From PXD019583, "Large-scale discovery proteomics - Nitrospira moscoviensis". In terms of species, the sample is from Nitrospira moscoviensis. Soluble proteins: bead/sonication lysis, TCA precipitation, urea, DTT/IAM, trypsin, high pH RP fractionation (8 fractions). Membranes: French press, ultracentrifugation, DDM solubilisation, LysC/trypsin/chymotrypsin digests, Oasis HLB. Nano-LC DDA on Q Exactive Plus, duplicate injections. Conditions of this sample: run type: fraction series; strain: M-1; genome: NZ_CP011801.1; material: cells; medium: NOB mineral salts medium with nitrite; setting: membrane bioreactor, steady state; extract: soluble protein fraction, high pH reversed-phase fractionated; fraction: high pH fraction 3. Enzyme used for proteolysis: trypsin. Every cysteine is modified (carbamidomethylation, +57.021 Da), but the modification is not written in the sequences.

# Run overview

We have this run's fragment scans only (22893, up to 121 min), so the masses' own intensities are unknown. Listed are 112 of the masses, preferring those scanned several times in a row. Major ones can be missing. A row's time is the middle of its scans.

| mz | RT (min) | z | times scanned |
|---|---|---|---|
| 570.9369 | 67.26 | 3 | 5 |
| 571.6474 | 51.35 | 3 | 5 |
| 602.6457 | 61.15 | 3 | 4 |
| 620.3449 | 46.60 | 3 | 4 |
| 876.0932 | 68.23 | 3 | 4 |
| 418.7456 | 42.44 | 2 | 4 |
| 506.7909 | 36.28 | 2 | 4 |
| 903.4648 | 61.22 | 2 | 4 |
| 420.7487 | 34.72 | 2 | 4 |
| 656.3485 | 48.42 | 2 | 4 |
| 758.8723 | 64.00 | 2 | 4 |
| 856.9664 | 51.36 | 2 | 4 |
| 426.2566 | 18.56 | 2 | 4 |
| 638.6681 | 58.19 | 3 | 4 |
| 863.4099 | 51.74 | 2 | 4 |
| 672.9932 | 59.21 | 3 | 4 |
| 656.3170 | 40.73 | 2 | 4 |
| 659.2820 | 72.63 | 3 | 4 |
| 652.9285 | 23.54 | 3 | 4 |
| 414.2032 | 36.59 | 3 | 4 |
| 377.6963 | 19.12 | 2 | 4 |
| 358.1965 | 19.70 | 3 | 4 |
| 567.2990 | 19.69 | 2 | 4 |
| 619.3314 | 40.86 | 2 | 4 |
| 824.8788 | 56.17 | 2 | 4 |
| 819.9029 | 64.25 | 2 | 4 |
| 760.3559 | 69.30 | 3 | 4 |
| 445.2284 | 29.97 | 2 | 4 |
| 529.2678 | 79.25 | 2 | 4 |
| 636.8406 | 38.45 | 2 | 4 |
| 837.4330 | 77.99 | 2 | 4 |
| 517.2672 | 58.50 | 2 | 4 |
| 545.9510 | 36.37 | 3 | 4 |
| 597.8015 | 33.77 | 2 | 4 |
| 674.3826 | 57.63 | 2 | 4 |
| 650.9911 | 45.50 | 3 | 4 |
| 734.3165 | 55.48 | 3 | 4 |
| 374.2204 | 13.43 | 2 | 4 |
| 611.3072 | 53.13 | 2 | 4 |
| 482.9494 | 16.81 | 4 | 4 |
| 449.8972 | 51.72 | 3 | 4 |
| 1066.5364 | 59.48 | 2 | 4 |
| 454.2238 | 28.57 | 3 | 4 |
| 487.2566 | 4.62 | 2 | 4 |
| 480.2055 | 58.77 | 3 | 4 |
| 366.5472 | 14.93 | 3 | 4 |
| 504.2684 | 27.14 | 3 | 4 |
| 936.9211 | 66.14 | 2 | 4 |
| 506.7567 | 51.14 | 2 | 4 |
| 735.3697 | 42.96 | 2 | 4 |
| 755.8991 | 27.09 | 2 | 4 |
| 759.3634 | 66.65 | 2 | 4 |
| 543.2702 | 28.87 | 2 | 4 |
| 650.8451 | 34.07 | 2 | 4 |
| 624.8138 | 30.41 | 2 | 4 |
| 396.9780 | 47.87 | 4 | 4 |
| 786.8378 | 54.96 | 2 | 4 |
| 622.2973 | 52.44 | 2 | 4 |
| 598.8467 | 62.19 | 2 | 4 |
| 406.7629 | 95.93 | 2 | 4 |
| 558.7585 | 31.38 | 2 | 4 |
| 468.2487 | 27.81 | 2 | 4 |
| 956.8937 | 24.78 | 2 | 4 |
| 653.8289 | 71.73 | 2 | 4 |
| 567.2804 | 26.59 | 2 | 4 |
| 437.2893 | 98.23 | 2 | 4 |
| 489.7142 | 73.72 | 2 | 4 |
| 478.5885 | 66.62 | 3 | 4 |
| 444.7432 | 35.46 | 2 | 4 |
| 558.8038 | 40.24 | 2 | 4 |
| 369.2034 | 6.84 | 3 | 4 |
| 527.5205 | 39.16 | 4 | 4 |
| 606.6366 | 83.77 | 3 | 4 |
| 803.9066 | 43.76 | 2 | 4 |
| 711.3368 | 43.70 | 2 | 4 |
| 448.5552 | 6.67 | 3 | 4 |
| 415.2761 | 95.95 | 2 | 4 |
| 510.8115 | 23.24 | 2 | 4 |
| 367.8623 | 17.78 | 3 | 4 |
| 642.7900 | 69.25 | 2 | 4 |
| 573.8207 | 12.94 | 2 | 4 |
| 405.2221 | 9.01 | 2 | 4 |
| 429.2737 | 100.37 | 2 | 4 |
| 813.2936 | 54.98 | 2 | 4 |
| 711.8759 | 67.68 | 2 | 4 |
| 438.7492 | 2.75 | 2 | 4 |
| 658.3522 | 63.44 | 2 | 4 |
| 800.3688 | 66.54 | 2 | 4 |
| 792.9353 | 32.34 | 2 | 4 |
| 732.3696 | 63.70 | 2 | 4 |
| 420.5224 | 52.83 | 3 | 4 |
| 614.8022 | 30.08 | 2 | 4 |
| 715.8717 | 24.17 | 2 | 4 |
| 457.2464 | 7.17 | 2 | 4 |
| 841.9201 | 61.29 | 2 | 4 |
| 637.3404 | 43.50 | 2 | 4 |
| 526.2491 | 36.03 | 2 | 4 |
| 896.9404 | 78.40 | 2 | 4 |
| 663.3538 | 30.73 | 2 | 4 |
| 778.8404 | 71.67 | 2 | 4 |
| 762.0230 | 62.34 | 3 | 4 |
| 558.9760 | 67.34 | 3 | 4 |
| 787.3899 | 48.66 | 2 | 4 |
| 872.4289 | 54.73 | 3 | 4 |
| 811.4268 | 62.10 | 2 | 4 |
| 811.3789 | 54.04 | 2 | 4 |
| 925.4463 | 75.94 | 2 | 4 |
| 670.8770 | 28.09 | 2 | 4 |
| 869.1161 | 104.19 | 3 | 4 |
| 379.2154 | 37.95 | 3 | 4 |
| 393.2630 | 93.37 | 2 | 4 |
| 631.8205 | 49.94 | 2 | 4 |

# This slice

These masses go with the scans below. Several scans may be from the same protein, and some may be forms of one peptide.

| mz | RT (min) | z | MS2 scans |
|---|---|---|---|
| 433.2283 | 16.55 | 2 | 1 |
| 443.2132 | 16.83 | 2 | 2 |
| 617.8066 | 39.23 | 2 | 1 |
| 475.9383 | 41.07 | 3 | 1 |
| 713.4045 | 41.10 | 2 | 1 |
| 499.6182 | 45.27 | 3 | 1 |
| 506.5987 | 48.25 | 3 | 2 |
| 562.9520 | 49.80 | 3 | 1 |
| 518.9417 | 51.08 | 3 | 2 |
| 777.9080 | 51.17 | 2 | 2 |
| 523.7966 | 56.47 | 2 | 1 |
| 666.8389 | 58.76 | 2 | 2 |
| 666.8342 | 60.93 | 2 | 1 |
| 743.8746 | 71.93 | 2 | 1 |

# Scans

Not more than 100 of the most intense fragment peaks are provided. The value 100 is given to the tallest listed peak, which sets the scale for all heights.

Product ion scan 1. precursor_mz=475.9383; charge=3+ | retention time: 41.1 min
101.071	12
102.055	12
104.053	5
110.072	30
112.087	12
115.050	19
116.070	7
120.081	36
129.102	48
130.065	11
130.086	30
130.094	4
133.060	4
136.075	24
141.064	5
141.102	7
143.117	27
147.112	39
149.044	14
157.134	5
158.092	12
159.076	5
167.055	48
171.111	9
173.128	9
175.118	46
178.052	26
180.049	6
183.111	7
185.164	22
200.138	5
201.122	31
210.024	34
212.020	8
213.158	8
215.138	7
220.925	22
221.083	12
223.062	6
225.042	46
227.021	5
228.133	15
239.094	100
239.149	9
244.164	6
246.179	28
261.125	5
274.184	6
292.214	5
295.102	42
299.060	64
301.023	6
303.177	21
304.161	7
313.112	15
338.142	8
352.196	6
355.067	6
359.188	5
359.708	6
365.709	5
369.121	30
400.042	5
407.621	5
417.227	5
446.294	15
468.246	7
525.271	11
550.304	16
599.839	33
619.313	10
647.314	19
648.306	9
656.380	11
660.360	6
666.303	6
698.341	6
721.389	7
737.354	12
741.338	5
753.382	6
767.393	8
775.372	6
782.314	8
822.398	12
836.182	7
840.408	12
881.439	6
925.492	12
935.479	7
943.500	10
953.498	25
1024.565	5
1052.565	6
Best hit: GGLVRPGDEVSIVK - near certain, 99%
Source protein: MOSC domain-containing protein (NITMOv2_1080, A0A0K2G966)
Interpreted peaks: imm. E at 102.055, imm. R-NH3 at 112.087, b2 at 115.050, y1-H2O at 129.102, y1-NH3 at 130.086, y1 at 147.112, a3 at 200.138, y4-NH3^2 at 215.138, b3 at 228.133, y2 at 246.179, y4 at 446.294, b11-H2O^2 at 525.271, y10^2 at 550.304, y11^2 at 599.839, y12^2 at 656.380, b9 at 881.439, y9-H2O at 925.492, y9 at 943.500

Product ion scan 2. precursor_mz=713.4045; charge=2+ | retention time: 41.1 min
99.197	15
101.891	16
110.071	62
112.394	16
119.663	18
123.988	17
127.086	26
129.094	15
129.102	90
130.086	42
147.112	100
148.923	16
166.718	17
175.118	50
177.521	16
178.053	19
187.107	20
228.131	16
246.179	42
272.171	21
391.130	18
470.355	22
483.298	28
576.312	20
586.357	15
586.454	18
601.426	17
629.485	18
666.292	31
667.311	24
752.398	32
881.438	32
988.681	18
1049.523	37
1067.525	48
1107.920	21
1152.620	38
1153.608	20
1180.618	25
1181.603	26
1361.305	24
Same neutral mass as scan 1, at another charge and at about the same time. Shared peaks include that scan's b3, b9, y1 and y2.
Best hit: GGLVRPGDEVSIVK - very likely, 90%
Source protein: MOSC domain-containing protein (NITMOv2_1080, A0A0K2G966)
Interpreted peaks: y1-H2O at 129.102, y1-NH3 at 130.086, y1 at 147.112, b3 at 228.131, y2 at 246.179, b5 at 483.298, b8 at 752.398, b9 at 881.438, b11-H2O at 1049.523, a12 at 1152.620, b12 at 1180.618

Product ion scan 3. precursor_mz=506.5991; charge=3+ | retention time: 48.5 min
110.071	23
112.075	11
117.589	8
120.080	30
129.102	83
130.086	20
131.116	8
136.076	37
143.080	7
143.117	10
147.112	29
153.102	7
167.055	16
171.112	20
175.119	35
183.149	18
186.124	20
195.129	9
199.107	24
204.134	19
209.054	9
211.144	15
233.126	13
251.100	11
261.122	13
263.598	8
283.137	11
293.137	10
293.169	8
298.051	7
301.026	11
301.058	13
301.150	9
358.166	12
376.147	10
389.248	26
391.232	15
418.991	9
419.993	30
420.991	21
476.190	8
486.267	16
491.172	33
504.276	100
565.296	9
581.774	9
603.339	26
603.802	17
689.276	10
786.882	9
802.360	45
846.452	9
Best hit: IPTPYDDLVN(deam)GKGK - near certain, 99%
Source protein: Uncharacterized protein (NITMOv2_3415, A0A0K2GGR2)
Interpreted peaks: y1-H2O at 129.102, y1-NH3 at 130.086, imm. Y at 136.076, y1 at 147.112, a2 at 183.149, y2-H2O at 186.124, y4^2 at 195.129, y2 at 204.134, b2 at 211.144, N(deam)GK internal at 301.150, PYD internal at 376.147, y4 at 389.248, b4-H2O at 391.232, PYDD internal at 491.172, y5 at 504.276, y6 at 603.339, y11^2 at 603.802, PTPYDD internal at 689.276, b7 at 802.360

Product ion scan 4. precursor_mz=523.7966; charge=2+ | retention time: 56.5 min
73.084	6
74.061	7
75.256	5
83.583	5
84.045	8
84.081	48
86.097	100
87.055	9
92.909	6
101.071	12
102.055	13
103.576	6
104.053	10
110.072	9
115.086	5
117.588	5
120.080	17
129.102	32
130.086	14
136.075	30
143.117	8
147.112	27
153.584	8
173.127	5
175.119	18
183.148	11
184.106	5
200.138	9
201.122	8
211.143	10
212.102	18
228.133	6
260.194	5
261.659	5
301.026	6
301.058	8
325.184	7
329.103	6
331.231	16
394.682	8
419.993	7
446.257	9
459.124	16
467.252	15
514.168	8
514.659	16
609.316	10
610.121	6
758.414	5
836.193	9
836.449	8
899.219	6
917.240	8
Best hit: LPNIYN(deam)ALK - near certain, 99%
Source protein: ATP synthase subunit beta (atpD, A0A0K2G7Z8)
Interpreted peaks: imm. K-NH3 at 84.081, imm. L/I at 86.097, imm. N at 87.055, y1-H2O at 129.102, y1-NH3 at 130.086, imm. Y at 136.075, y1 at 147.112, a2 at 183.148, b2 at 211.143, y2 at 260.194, b3 at 325.184, y3 at 331.231, y4 at 446.257, y8^2 at 467.252, y5 at 609.316, y7 at 836.449

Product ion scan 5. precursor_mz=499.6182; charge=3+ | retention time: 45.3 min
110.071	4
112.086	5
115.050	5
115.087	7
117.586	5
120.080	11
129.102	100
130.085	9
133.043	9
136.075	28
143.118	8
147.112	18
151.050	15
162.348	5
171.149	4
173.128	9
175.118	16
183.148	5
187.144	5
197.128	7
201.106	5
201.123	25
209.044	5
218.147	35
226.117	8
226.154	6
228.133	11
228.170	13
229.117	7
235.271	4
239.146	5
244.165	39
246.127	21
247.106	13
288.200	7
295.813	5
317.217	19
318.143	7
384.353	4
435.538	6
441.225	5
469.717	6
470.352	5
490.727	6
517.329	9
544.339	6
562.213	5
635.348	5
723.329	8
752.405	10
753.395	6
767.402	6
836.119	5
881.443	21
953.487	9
Compared with scan 2, the neutral mass is about 71.04 Da heavier. The peaks in common include scan 2's b3, b8 and b9. Moved by the same mass: scan 2's y1 to 218.147 (y2 here), y2 to 317.217 (y3 here).
Best hit: GGLVRPGDEVSIVKA - near certain, 99%
Source protein: MOSC domain-containing protein (NITMOv2_1080, A0A0K2G966)
Interpreted peaks: imm. R-NH3 at 112.086, b2 at 115.050, y2-NH3 at 201.123, y2 at 218.147, b3 at 228.133, y3 at 317.217, b9^2 at 441.225, y5 at 517.329, b8 at 752.405, b9 at 881.443

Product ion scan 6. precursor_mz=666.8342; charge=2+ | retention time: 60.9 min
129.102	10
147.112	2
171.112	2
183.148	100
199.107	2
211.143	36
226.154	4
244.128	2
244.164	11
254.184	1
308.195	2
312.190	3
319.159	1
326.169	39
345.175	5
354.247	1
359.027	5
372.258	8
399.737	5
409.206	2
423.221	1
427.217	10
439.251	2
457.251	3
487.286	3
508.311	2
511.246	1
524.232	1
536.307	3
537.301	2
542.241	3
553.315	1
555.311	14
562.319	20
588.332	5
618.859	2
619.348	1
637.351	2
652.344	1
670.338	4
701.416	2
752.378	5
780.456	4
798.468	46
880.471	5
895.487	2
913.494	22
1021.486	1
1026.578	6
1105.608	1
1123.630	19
Best hit: no reliable match

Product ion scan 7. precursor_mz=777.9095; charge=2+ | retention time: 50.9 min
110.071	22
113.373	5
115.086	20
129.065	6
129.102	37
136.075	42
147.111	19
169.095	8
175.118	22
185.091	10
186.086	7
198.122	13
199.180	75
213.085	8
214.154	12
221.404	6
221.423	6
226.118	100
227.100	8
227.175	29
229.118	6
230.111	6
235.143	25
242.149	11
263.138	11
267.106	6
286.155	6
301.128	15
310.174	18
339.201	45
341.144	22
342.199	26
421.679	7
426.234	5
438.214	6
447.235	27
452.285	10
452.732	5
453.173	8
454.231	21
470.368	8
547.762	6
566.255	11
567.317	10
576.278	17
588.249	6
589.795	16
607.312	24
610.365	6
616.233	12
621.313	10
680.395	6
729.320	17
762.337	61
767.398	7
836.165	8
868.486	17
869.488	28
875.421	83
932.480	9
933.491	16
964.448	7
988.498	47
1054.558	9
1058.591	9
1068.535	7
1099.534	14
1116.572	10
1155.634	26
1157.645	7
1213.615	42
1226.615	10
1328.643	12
Best hit: ILDPQIIGEEHYK - near certain, 99%
Source protein: ATP synthase subunit beta (atpD, A0A0K2G7Z8)
Interpreted peaks: imm. H at 110.071, y1-H2O at 129.102, imm. Y at 136.075, y1 at 147.111, DP-CO internal at 185.091, PQ-CO internal at 198.122, a2 at 199.180, DP internal at 213.085, QI-CO internal at 214.154, PQ internal at 226.118, b2 at 227.175, LD internal at 229.118, QI internal at 242.149, EH internal at 267.106, HY internal at 301.128, y2 at 310.174, PQI internal at 339.201, DPQ internal at 341.144, b3 at 342.199, y7^2 at 438.214, y3 at 447.235, PQII internal at 452.285, GEEH internal at 453.173, LDPQ internal at 454.231, b5 at 567.317, y4 at 576.278, y10^2 at 607.312, b6 at 680.395, y6 at 762.337, y7 at 875.421, y8 at 988.498, y9-NH3 at 1099.534, y9 at 1116.572, y10 at 1213.615, y11 at 1328.643

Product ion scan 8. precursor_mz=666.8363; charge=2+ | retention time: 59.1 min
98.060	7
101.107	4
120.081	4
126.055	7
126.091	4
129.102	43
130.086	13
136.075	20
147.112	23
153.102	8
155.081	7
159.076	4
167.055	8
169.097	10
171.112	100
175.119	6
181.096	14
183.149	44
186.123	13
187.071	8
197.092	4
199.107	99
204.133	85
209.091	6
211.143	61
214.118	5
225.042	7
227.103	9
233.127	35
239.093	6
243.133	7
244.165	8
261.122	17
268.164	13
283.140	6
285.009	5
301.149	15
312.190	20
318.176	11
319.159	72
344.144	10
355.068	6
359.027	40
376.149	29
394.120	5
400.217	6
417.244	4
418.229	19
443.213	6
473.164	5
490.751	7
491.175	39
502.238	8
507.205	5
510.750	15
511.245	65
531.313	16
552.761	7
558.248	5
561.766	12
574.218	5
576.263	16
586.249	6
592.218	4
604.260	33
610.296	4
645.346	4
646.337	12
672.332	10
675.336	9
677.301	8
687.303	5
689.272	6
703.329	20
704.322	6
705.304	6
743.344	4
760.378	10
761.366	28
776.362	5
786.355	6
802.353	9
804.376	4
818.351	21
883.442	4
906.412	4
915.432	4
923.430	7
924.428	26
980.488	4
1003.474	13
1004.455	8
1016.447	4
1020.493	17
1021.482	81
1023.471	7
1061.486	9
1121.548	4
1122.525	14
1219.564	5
Compared with scan 3, this peptide measures about 185.12 Da lighter. Shared peaks include that scan's b2, b7, y1 and y2. Shifted by that mass, divided by the ion's charge: scan 3's y5 to 319.159 (y3 here), y6 to 418.229 (y4 here), y11^2 to 511.245 (y9^2 here).
Best hit: IPTPYDDLVN(deam)GK - near certain, 99%
Source protein: Uncharacterized protein (NITMOv2_3415, A0A0K2GGR2)
Interpreted peaks: imm. K at 101.107, y1-H2O at 129.102, y1-NH3 at 130.086, imm. Y at 136.075, y1 at 147.112, PT-CO internal at 171.112, PT-H2O internal at 181.096, a2 at 183.149, y2-H2O at 186.123, PT internal at 199.107, y2 at 204.133, b2 at 211.143, PY-CO internal at 233.127, PY internal at 261.122, y3-H2O at 301.149, b3 at 312.190, y3 at 319.159, DDL internal at 344.144, PYD internal at 376.149, YDD internal at 394.120, y4-H2O at 400.217, y4 at 418.229, DDLV internal at 443.213, PYDD internal at 491.175, y9-H2O^2 at 502.238, YDDL internal at 507.205, y9^2 at 511.245, y5 at 531.313, y10-H2O^2 at 552.761, y10^2 at 561.766, PYDDL internal at 604.260, y11^2 at 610.296, y6 at 646.337, PTPYDD internal at 689.272, PYDDLV internal at 703.329, y7-H2O at 743.344, y7 at 761.366, b7 at 802.353, y8-H2O at 906.412, b8 at 915.432, y8 at 924.428, y9-H2O at 1003.474, y9-NH3 at 1004.455, y9 at 1021.482, y10 at 1122.525, y11 at 1219.564

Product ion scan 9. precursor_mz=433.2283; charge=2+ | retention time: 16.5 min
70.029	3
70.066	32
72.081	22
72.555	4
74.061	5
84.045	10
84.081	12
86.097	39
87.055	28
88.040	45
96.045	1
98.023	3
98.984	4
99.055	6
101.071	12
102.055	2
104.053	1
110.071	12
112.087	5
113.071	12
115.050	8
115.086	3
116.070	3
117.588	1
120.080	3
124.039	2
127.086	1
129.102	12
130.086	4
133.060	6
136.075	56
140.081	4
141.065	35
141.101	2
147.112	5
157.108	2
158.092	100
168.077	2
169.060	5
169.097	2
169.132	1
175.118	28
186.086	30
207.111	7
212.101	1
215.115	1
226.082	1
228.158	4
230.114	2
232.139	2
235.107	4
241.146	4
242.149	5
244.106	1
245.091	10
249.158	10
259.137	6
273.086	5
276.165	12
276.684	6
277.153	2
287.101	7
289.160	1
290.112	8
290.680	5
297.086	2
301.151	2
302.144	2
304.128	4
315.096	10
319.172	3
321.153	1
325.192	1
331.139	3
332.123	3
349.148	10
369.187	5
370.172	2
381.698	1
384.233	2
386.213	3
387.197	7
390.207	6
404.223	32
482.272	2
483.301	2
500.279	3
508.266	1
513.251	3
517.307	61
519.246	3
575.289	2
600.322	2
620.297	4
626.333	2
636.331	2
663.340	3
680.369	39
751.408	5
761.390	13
Best hit: NAYLQTR - near certain, 99%
Source protein: Putative VacJ-like lipoprotein (NITMOv2_4549, A0A0K2GJ00)
Interpreted peaks: imm. T at 74.061, imm. Q-NH3 at 84.045, imm. L/I at 86.097, a1 at 87.055, imm. Q at 101.071, imm. R-NH3 at 112.087, imm. Y at 136.075, y1-H2O at 157.108, a2 at 158.092, b2-H2O at 168.077, b2-NH3 at 169.060, y1 at 175.118, b2 at 186.086, AY-CO internal at 207.111, QT-H2O internal at 212.101, QT internal at 230.114, AY internal at 235.107, LQ internal at 242.149, YL-CO internal at 249.158, y2-NH3 at 259.137, y2 at 276.165, YL internal at 277.153, a3 at 321.153, b3-H2O at 331.139, b3-NH3 at 332.123, b3 at 349.148, y3-H2O at 386.213, y3-NH3 at 387.197, y3 at 404.223, y4-NH3 at 500.279, y4 at 517.307, y5-NH3 at 663.340, y5 at 680.369, y6 at 751.408

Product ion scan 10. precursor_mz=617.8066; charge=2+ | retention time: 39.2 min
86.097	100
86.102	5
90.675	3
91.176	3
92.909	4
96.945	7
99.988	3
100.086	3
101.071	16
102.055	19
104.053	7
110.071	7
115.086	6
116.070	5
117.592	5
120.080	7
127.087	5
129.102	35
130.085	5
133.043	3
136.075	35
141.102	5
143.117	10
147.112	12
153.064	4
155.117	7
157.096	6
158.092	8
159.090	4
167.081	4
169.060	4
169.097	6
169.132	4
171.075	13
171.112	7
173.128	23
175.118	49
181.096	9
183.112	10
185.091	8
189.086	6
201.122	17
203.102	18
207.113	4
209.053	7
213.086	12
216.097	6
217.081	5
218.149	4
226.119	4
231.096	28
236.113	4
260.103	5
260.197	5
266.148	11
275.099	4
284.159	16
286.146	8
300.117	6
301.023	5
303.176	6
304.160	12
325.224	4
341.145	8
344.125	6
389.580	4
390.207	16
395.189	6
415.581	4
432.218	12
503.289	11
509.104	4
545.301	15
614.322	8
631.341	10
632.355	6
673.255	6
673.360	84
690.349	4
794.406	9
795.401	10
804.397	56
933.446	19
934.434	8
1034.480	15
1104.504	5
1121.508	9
Best hit: LSTEMGALQER - near certain, 99%
Source protein: ATP synthase subunit beta (atpD, A0A0K2G7Z8)
Interpreted peaks: imm. L/I at 86.097, imm. Q at 101.071, imm. E at 102.055, imm. M at 104.053, y1-NH3 at 158.092, ST-H2O internal at 171.075, a2 at 173.128, y1 at 175.118, b2-H2O at 183.112, ST internal at 189.086, b2 at 201.122, TE-CO internal at 203.102, TE-H2O internal at 213.086, TE internal at 231.096, MGA internal at 260.103, b3-H2O at 284.159, y2-H2O at 286.146, y2 at 304.160, y3 at 432.218, y4 at 545.301, y6 at 673.360, y7 at 804.397, y8 at 933.446, y9 at 1034.480

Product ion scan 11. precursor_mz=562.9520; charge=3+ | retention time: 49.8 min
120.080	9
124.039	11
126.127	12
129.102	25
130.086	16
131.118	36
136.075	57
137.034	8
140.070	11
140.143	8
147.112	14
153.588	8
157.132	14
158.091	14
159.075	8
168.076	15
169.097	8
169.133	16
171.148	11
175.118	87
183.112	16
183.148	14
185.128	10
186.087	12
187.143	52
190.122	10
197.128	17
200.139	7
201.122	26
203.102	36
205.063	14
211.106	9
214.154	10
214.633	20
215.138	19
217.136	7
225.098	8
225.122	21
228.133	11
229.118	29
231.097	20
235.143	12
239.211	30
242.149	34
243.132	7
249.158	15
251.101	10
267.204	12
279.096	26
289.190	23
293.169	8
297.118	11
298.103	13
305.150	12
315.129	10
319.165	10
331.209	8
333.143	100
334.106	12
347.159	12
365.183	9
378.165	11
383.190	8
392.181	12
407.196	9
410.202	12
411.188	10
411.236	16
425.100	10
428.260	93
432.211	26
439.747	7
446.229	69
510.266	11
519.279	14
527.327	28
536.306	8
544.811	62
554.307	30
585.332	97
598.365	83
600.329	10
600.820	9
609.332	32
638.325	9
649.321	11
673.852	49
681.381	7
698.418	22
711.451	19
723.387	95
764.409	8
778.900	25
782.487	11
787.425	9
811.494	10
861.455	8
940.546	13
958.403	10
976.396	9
Best hit: GM(ox)EVQDTGAAIAVPVGR - near certain, 99%
Source protein: ATP synthase subunit beta (atpD, A0A0K2G7Z8)
Interpreted peaks: y1-NH3 at 158.091, y1 at 175.118, b2 at 205.063, y4^2 at 214.633, y3 at 331.209, b3 at 334.106, y4-NH3 at 411.236, y4 at 428.260, y5 at 527.327, y6 at 598.365, y7 at 711.451, y8 at 782.487, b10 at 976.396

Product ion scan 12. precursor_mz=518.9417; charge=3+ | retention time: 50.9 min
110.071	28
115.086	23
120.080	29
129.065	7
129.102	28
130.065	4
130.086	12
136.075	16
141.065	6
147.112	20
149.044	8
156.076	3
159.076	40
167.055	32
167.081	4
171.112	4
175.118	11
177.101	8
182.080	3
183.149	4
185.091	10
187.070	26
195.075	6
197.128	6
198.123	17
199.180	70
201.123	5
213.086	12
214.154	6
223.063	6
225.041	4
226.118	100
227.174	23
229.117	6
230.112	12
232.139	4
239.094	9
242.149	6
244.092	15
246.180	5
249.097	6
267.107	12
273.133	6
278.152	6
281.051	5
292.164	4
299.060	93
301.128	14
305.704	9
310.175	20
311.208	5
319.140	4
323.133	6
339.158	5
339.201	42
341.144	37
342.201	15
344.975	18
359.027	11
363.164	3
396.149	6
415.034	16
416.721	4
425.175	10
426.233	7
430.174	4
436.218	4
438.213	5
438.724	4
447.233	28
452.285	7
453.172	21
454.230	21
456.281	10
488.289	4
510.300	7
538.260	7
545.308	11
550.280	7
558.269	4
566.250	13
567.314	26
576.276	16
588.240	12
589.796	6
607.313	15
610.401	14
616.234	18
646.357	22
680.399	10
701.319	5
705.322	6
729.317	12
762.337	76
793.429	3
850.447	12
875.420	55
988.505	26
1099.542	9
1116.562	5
Same neutral mass as scan 7, in a different charge state and at about the same time. Recurring here: that scan's y3, y4, y6, y7, y7^2, y8, y9 and y10^2.
Best hit: ILDPQIIGEEHYK - near certain, 99%
Source protein: ATP synthase subunit beta (atpD, A0A0K2G7Z8)
Interpreted peaks: imm. H at 110.071, y1-H2O at 129.102, y1-NH3 at 130.086, imm. Y at 136.075, y1 at 147.112, a2 at 199.180, b2 at 227.174, y2-H2O at 292.164, y2 at 310.175, PQI internal at 339.201, DPQ internal at 341.144, b3 at 342.201, EEH internal at 396.149, y7^2 at 438.213, y3 at 447.233, PQII internal at 452.285, GEEH internal at 453.172, LDPQ internal at 454.230, b5-NH3 at 550.280, y4-H2O at 558.269, b5 at 567.314, y4 at 576.276, y10^2 at 607.313, b6 at 680.399, y5 at 705.322, y6 at 762.337, y7 at 875.420, y8 at 988.505, y9-NH3 at 1099.542, y9 at 1116.562
Apparently also in the isolation window: DAGFTGPLMK, charge 2, m/z 518.76; its peaks: b2 at 187.070, b3 at 244.092, y2 at 278.152, y4 at 488.289, y5 at 545.308, y6 at 646.357, y7 at 793.429, y8 at 850.447

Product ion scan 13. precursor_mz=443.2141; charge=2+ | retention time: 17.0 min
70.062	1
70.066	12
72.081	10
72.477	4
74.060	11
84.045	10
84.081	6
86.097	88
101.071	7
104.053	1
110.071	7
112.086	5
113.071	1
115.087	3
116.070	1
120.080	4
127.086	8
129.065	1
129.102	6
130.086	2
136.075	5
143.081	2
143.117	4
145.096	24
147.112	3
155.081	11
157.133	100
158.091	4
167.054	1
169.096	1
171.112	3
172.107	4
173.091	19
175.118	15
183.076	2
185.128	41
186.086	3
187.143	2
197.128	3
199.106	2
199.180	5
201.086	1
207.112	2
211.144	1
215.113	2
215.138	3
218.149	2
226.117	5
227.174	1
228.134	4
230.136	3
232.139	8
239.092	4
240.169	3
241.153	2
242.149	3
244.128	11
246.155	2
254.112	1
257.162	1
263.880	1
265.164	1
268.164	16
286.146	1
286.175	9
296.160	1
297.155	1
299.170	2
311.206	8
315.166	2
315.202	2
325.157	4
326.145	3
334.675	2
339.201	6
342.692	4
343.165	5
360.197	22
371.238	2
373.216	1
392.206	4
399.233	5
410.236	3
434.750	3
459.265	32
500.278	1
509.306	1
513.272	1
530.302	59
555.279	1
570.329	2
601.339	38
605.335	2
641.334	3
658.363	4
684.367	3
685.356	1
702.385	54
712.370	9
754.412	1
Best hit: unassigned
Part of the spectrum fits: ALTAAVQGR, charge 2, m/z 443.76; its peaks: y1 at 175.118, b2 at 185.128, y2 at 232.139, b3 at 286.175, y3 at 360.197, y4 at 459.265, y5 at 530.302, y6 at 601.339, y7 at 702.385

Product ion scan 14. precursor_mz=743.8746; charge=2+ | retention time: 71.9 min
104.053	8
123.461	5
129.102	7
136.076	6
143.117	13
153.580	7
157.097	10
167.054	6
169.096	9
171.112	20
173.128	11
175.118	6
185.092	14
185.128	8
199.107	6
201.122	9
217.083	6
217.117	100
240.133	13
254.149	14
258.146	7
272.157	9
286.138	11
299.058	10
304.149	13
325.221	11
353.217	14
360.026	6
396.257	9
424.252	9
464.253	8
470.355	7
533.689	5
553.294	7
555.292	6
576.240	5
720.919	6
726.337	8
Best hit: AVTVEPAALAMESPT - very likely, 90%
Source protein: ABC-type transport system periplasmic binding protein (NITMOv2_1427, A0A0K2GAE3)
Interpreted peaks: imm. M at 104.053, a2 at 143.117, SP-CO internal at 157.097, PA internal at 169.096, b2 at 171.112, VT-CO internal at 173.128, SP internal at 185.092, AL internal at 185.128, y2-H2O at 199.107, VT internal at 201.122, ES internal at 217.083, y2 at 217.117, PAA internal at 240.133, b3-H2O at 254.149, b3 at 272.157, y3-H2O at 286.138, y3 at 304.149, b4-H2O at 353.217, PAALAM internal at 555.292

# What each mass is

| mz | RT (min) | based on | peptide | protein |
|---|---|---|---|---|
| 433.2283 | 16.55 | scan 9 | NAYLQTR | Putative VacJ-like lipoprotein (A0A0K2GJ00) |
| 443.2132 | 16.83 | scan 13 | unknown | - |
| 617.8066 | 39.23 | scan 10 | LSTEMGALQER | atpD |
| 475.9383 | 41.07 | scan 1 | GGLVRPGDEVSIVK | MOSC domain-containing protein (A0A0K2G966) |
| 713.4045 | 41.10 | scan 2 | GGLVRPGDEVSIVK | MOSC domain-containing protein (A0A0K2G966) |
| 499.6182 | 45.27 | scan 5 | GGLVRPGDEVSIVKA | MOSC domain-containing protein (A0A0K2G966) |
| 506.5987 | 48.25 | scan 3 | IPTPYDDLVN(deam)GKGK | Uncharacterized protein (A0A0K2GGR2) |
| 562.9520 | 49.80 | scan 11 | GM(ox)EVQDTGAAIAVPVGR | atpD |
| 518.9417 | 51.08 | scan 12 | ILDPQIIGEEHYK | atpD |
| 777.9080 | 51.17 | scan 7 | ILDPQIIGEEHYK | atpD |
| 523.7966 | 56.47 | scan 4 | LPNIYN(deam)ALK | atpD |
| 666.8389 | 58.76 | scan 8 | IPTPYDDLVN(deam)GK | Uncharacterized protein (A0A0K2GGR2) |
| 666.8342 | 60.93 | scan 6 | unknown | - |
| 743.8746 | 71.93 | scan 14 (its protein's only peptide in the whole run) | AVTVEPAALAMESPT | ABC-type transport system periplasmic binding protein (A0A0K2GAE3) (rests on one peptide) |

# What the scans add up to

- Scans 1, 2 and 5: 2 peptides of MOSC domain-containing protein (NITMOv2_1080, A0A0K2G966). These scans cover residues 147-161 of its 161 residues.
- Scans 3 and 8: 2 peptides of Uncharacterized protein (NITMOv2_3415, A0A0K2GGR2). These scans cover residues 187-200 of its 215 residues.
- Scans 4, 7, 10, 11 and 12: 4 peptides of ATP synthase subunit beta (atpD, A0A0K2G7Z8). These scans cover residues 23-31, 74-90, 288-298 and 360-372 of its 480 residues.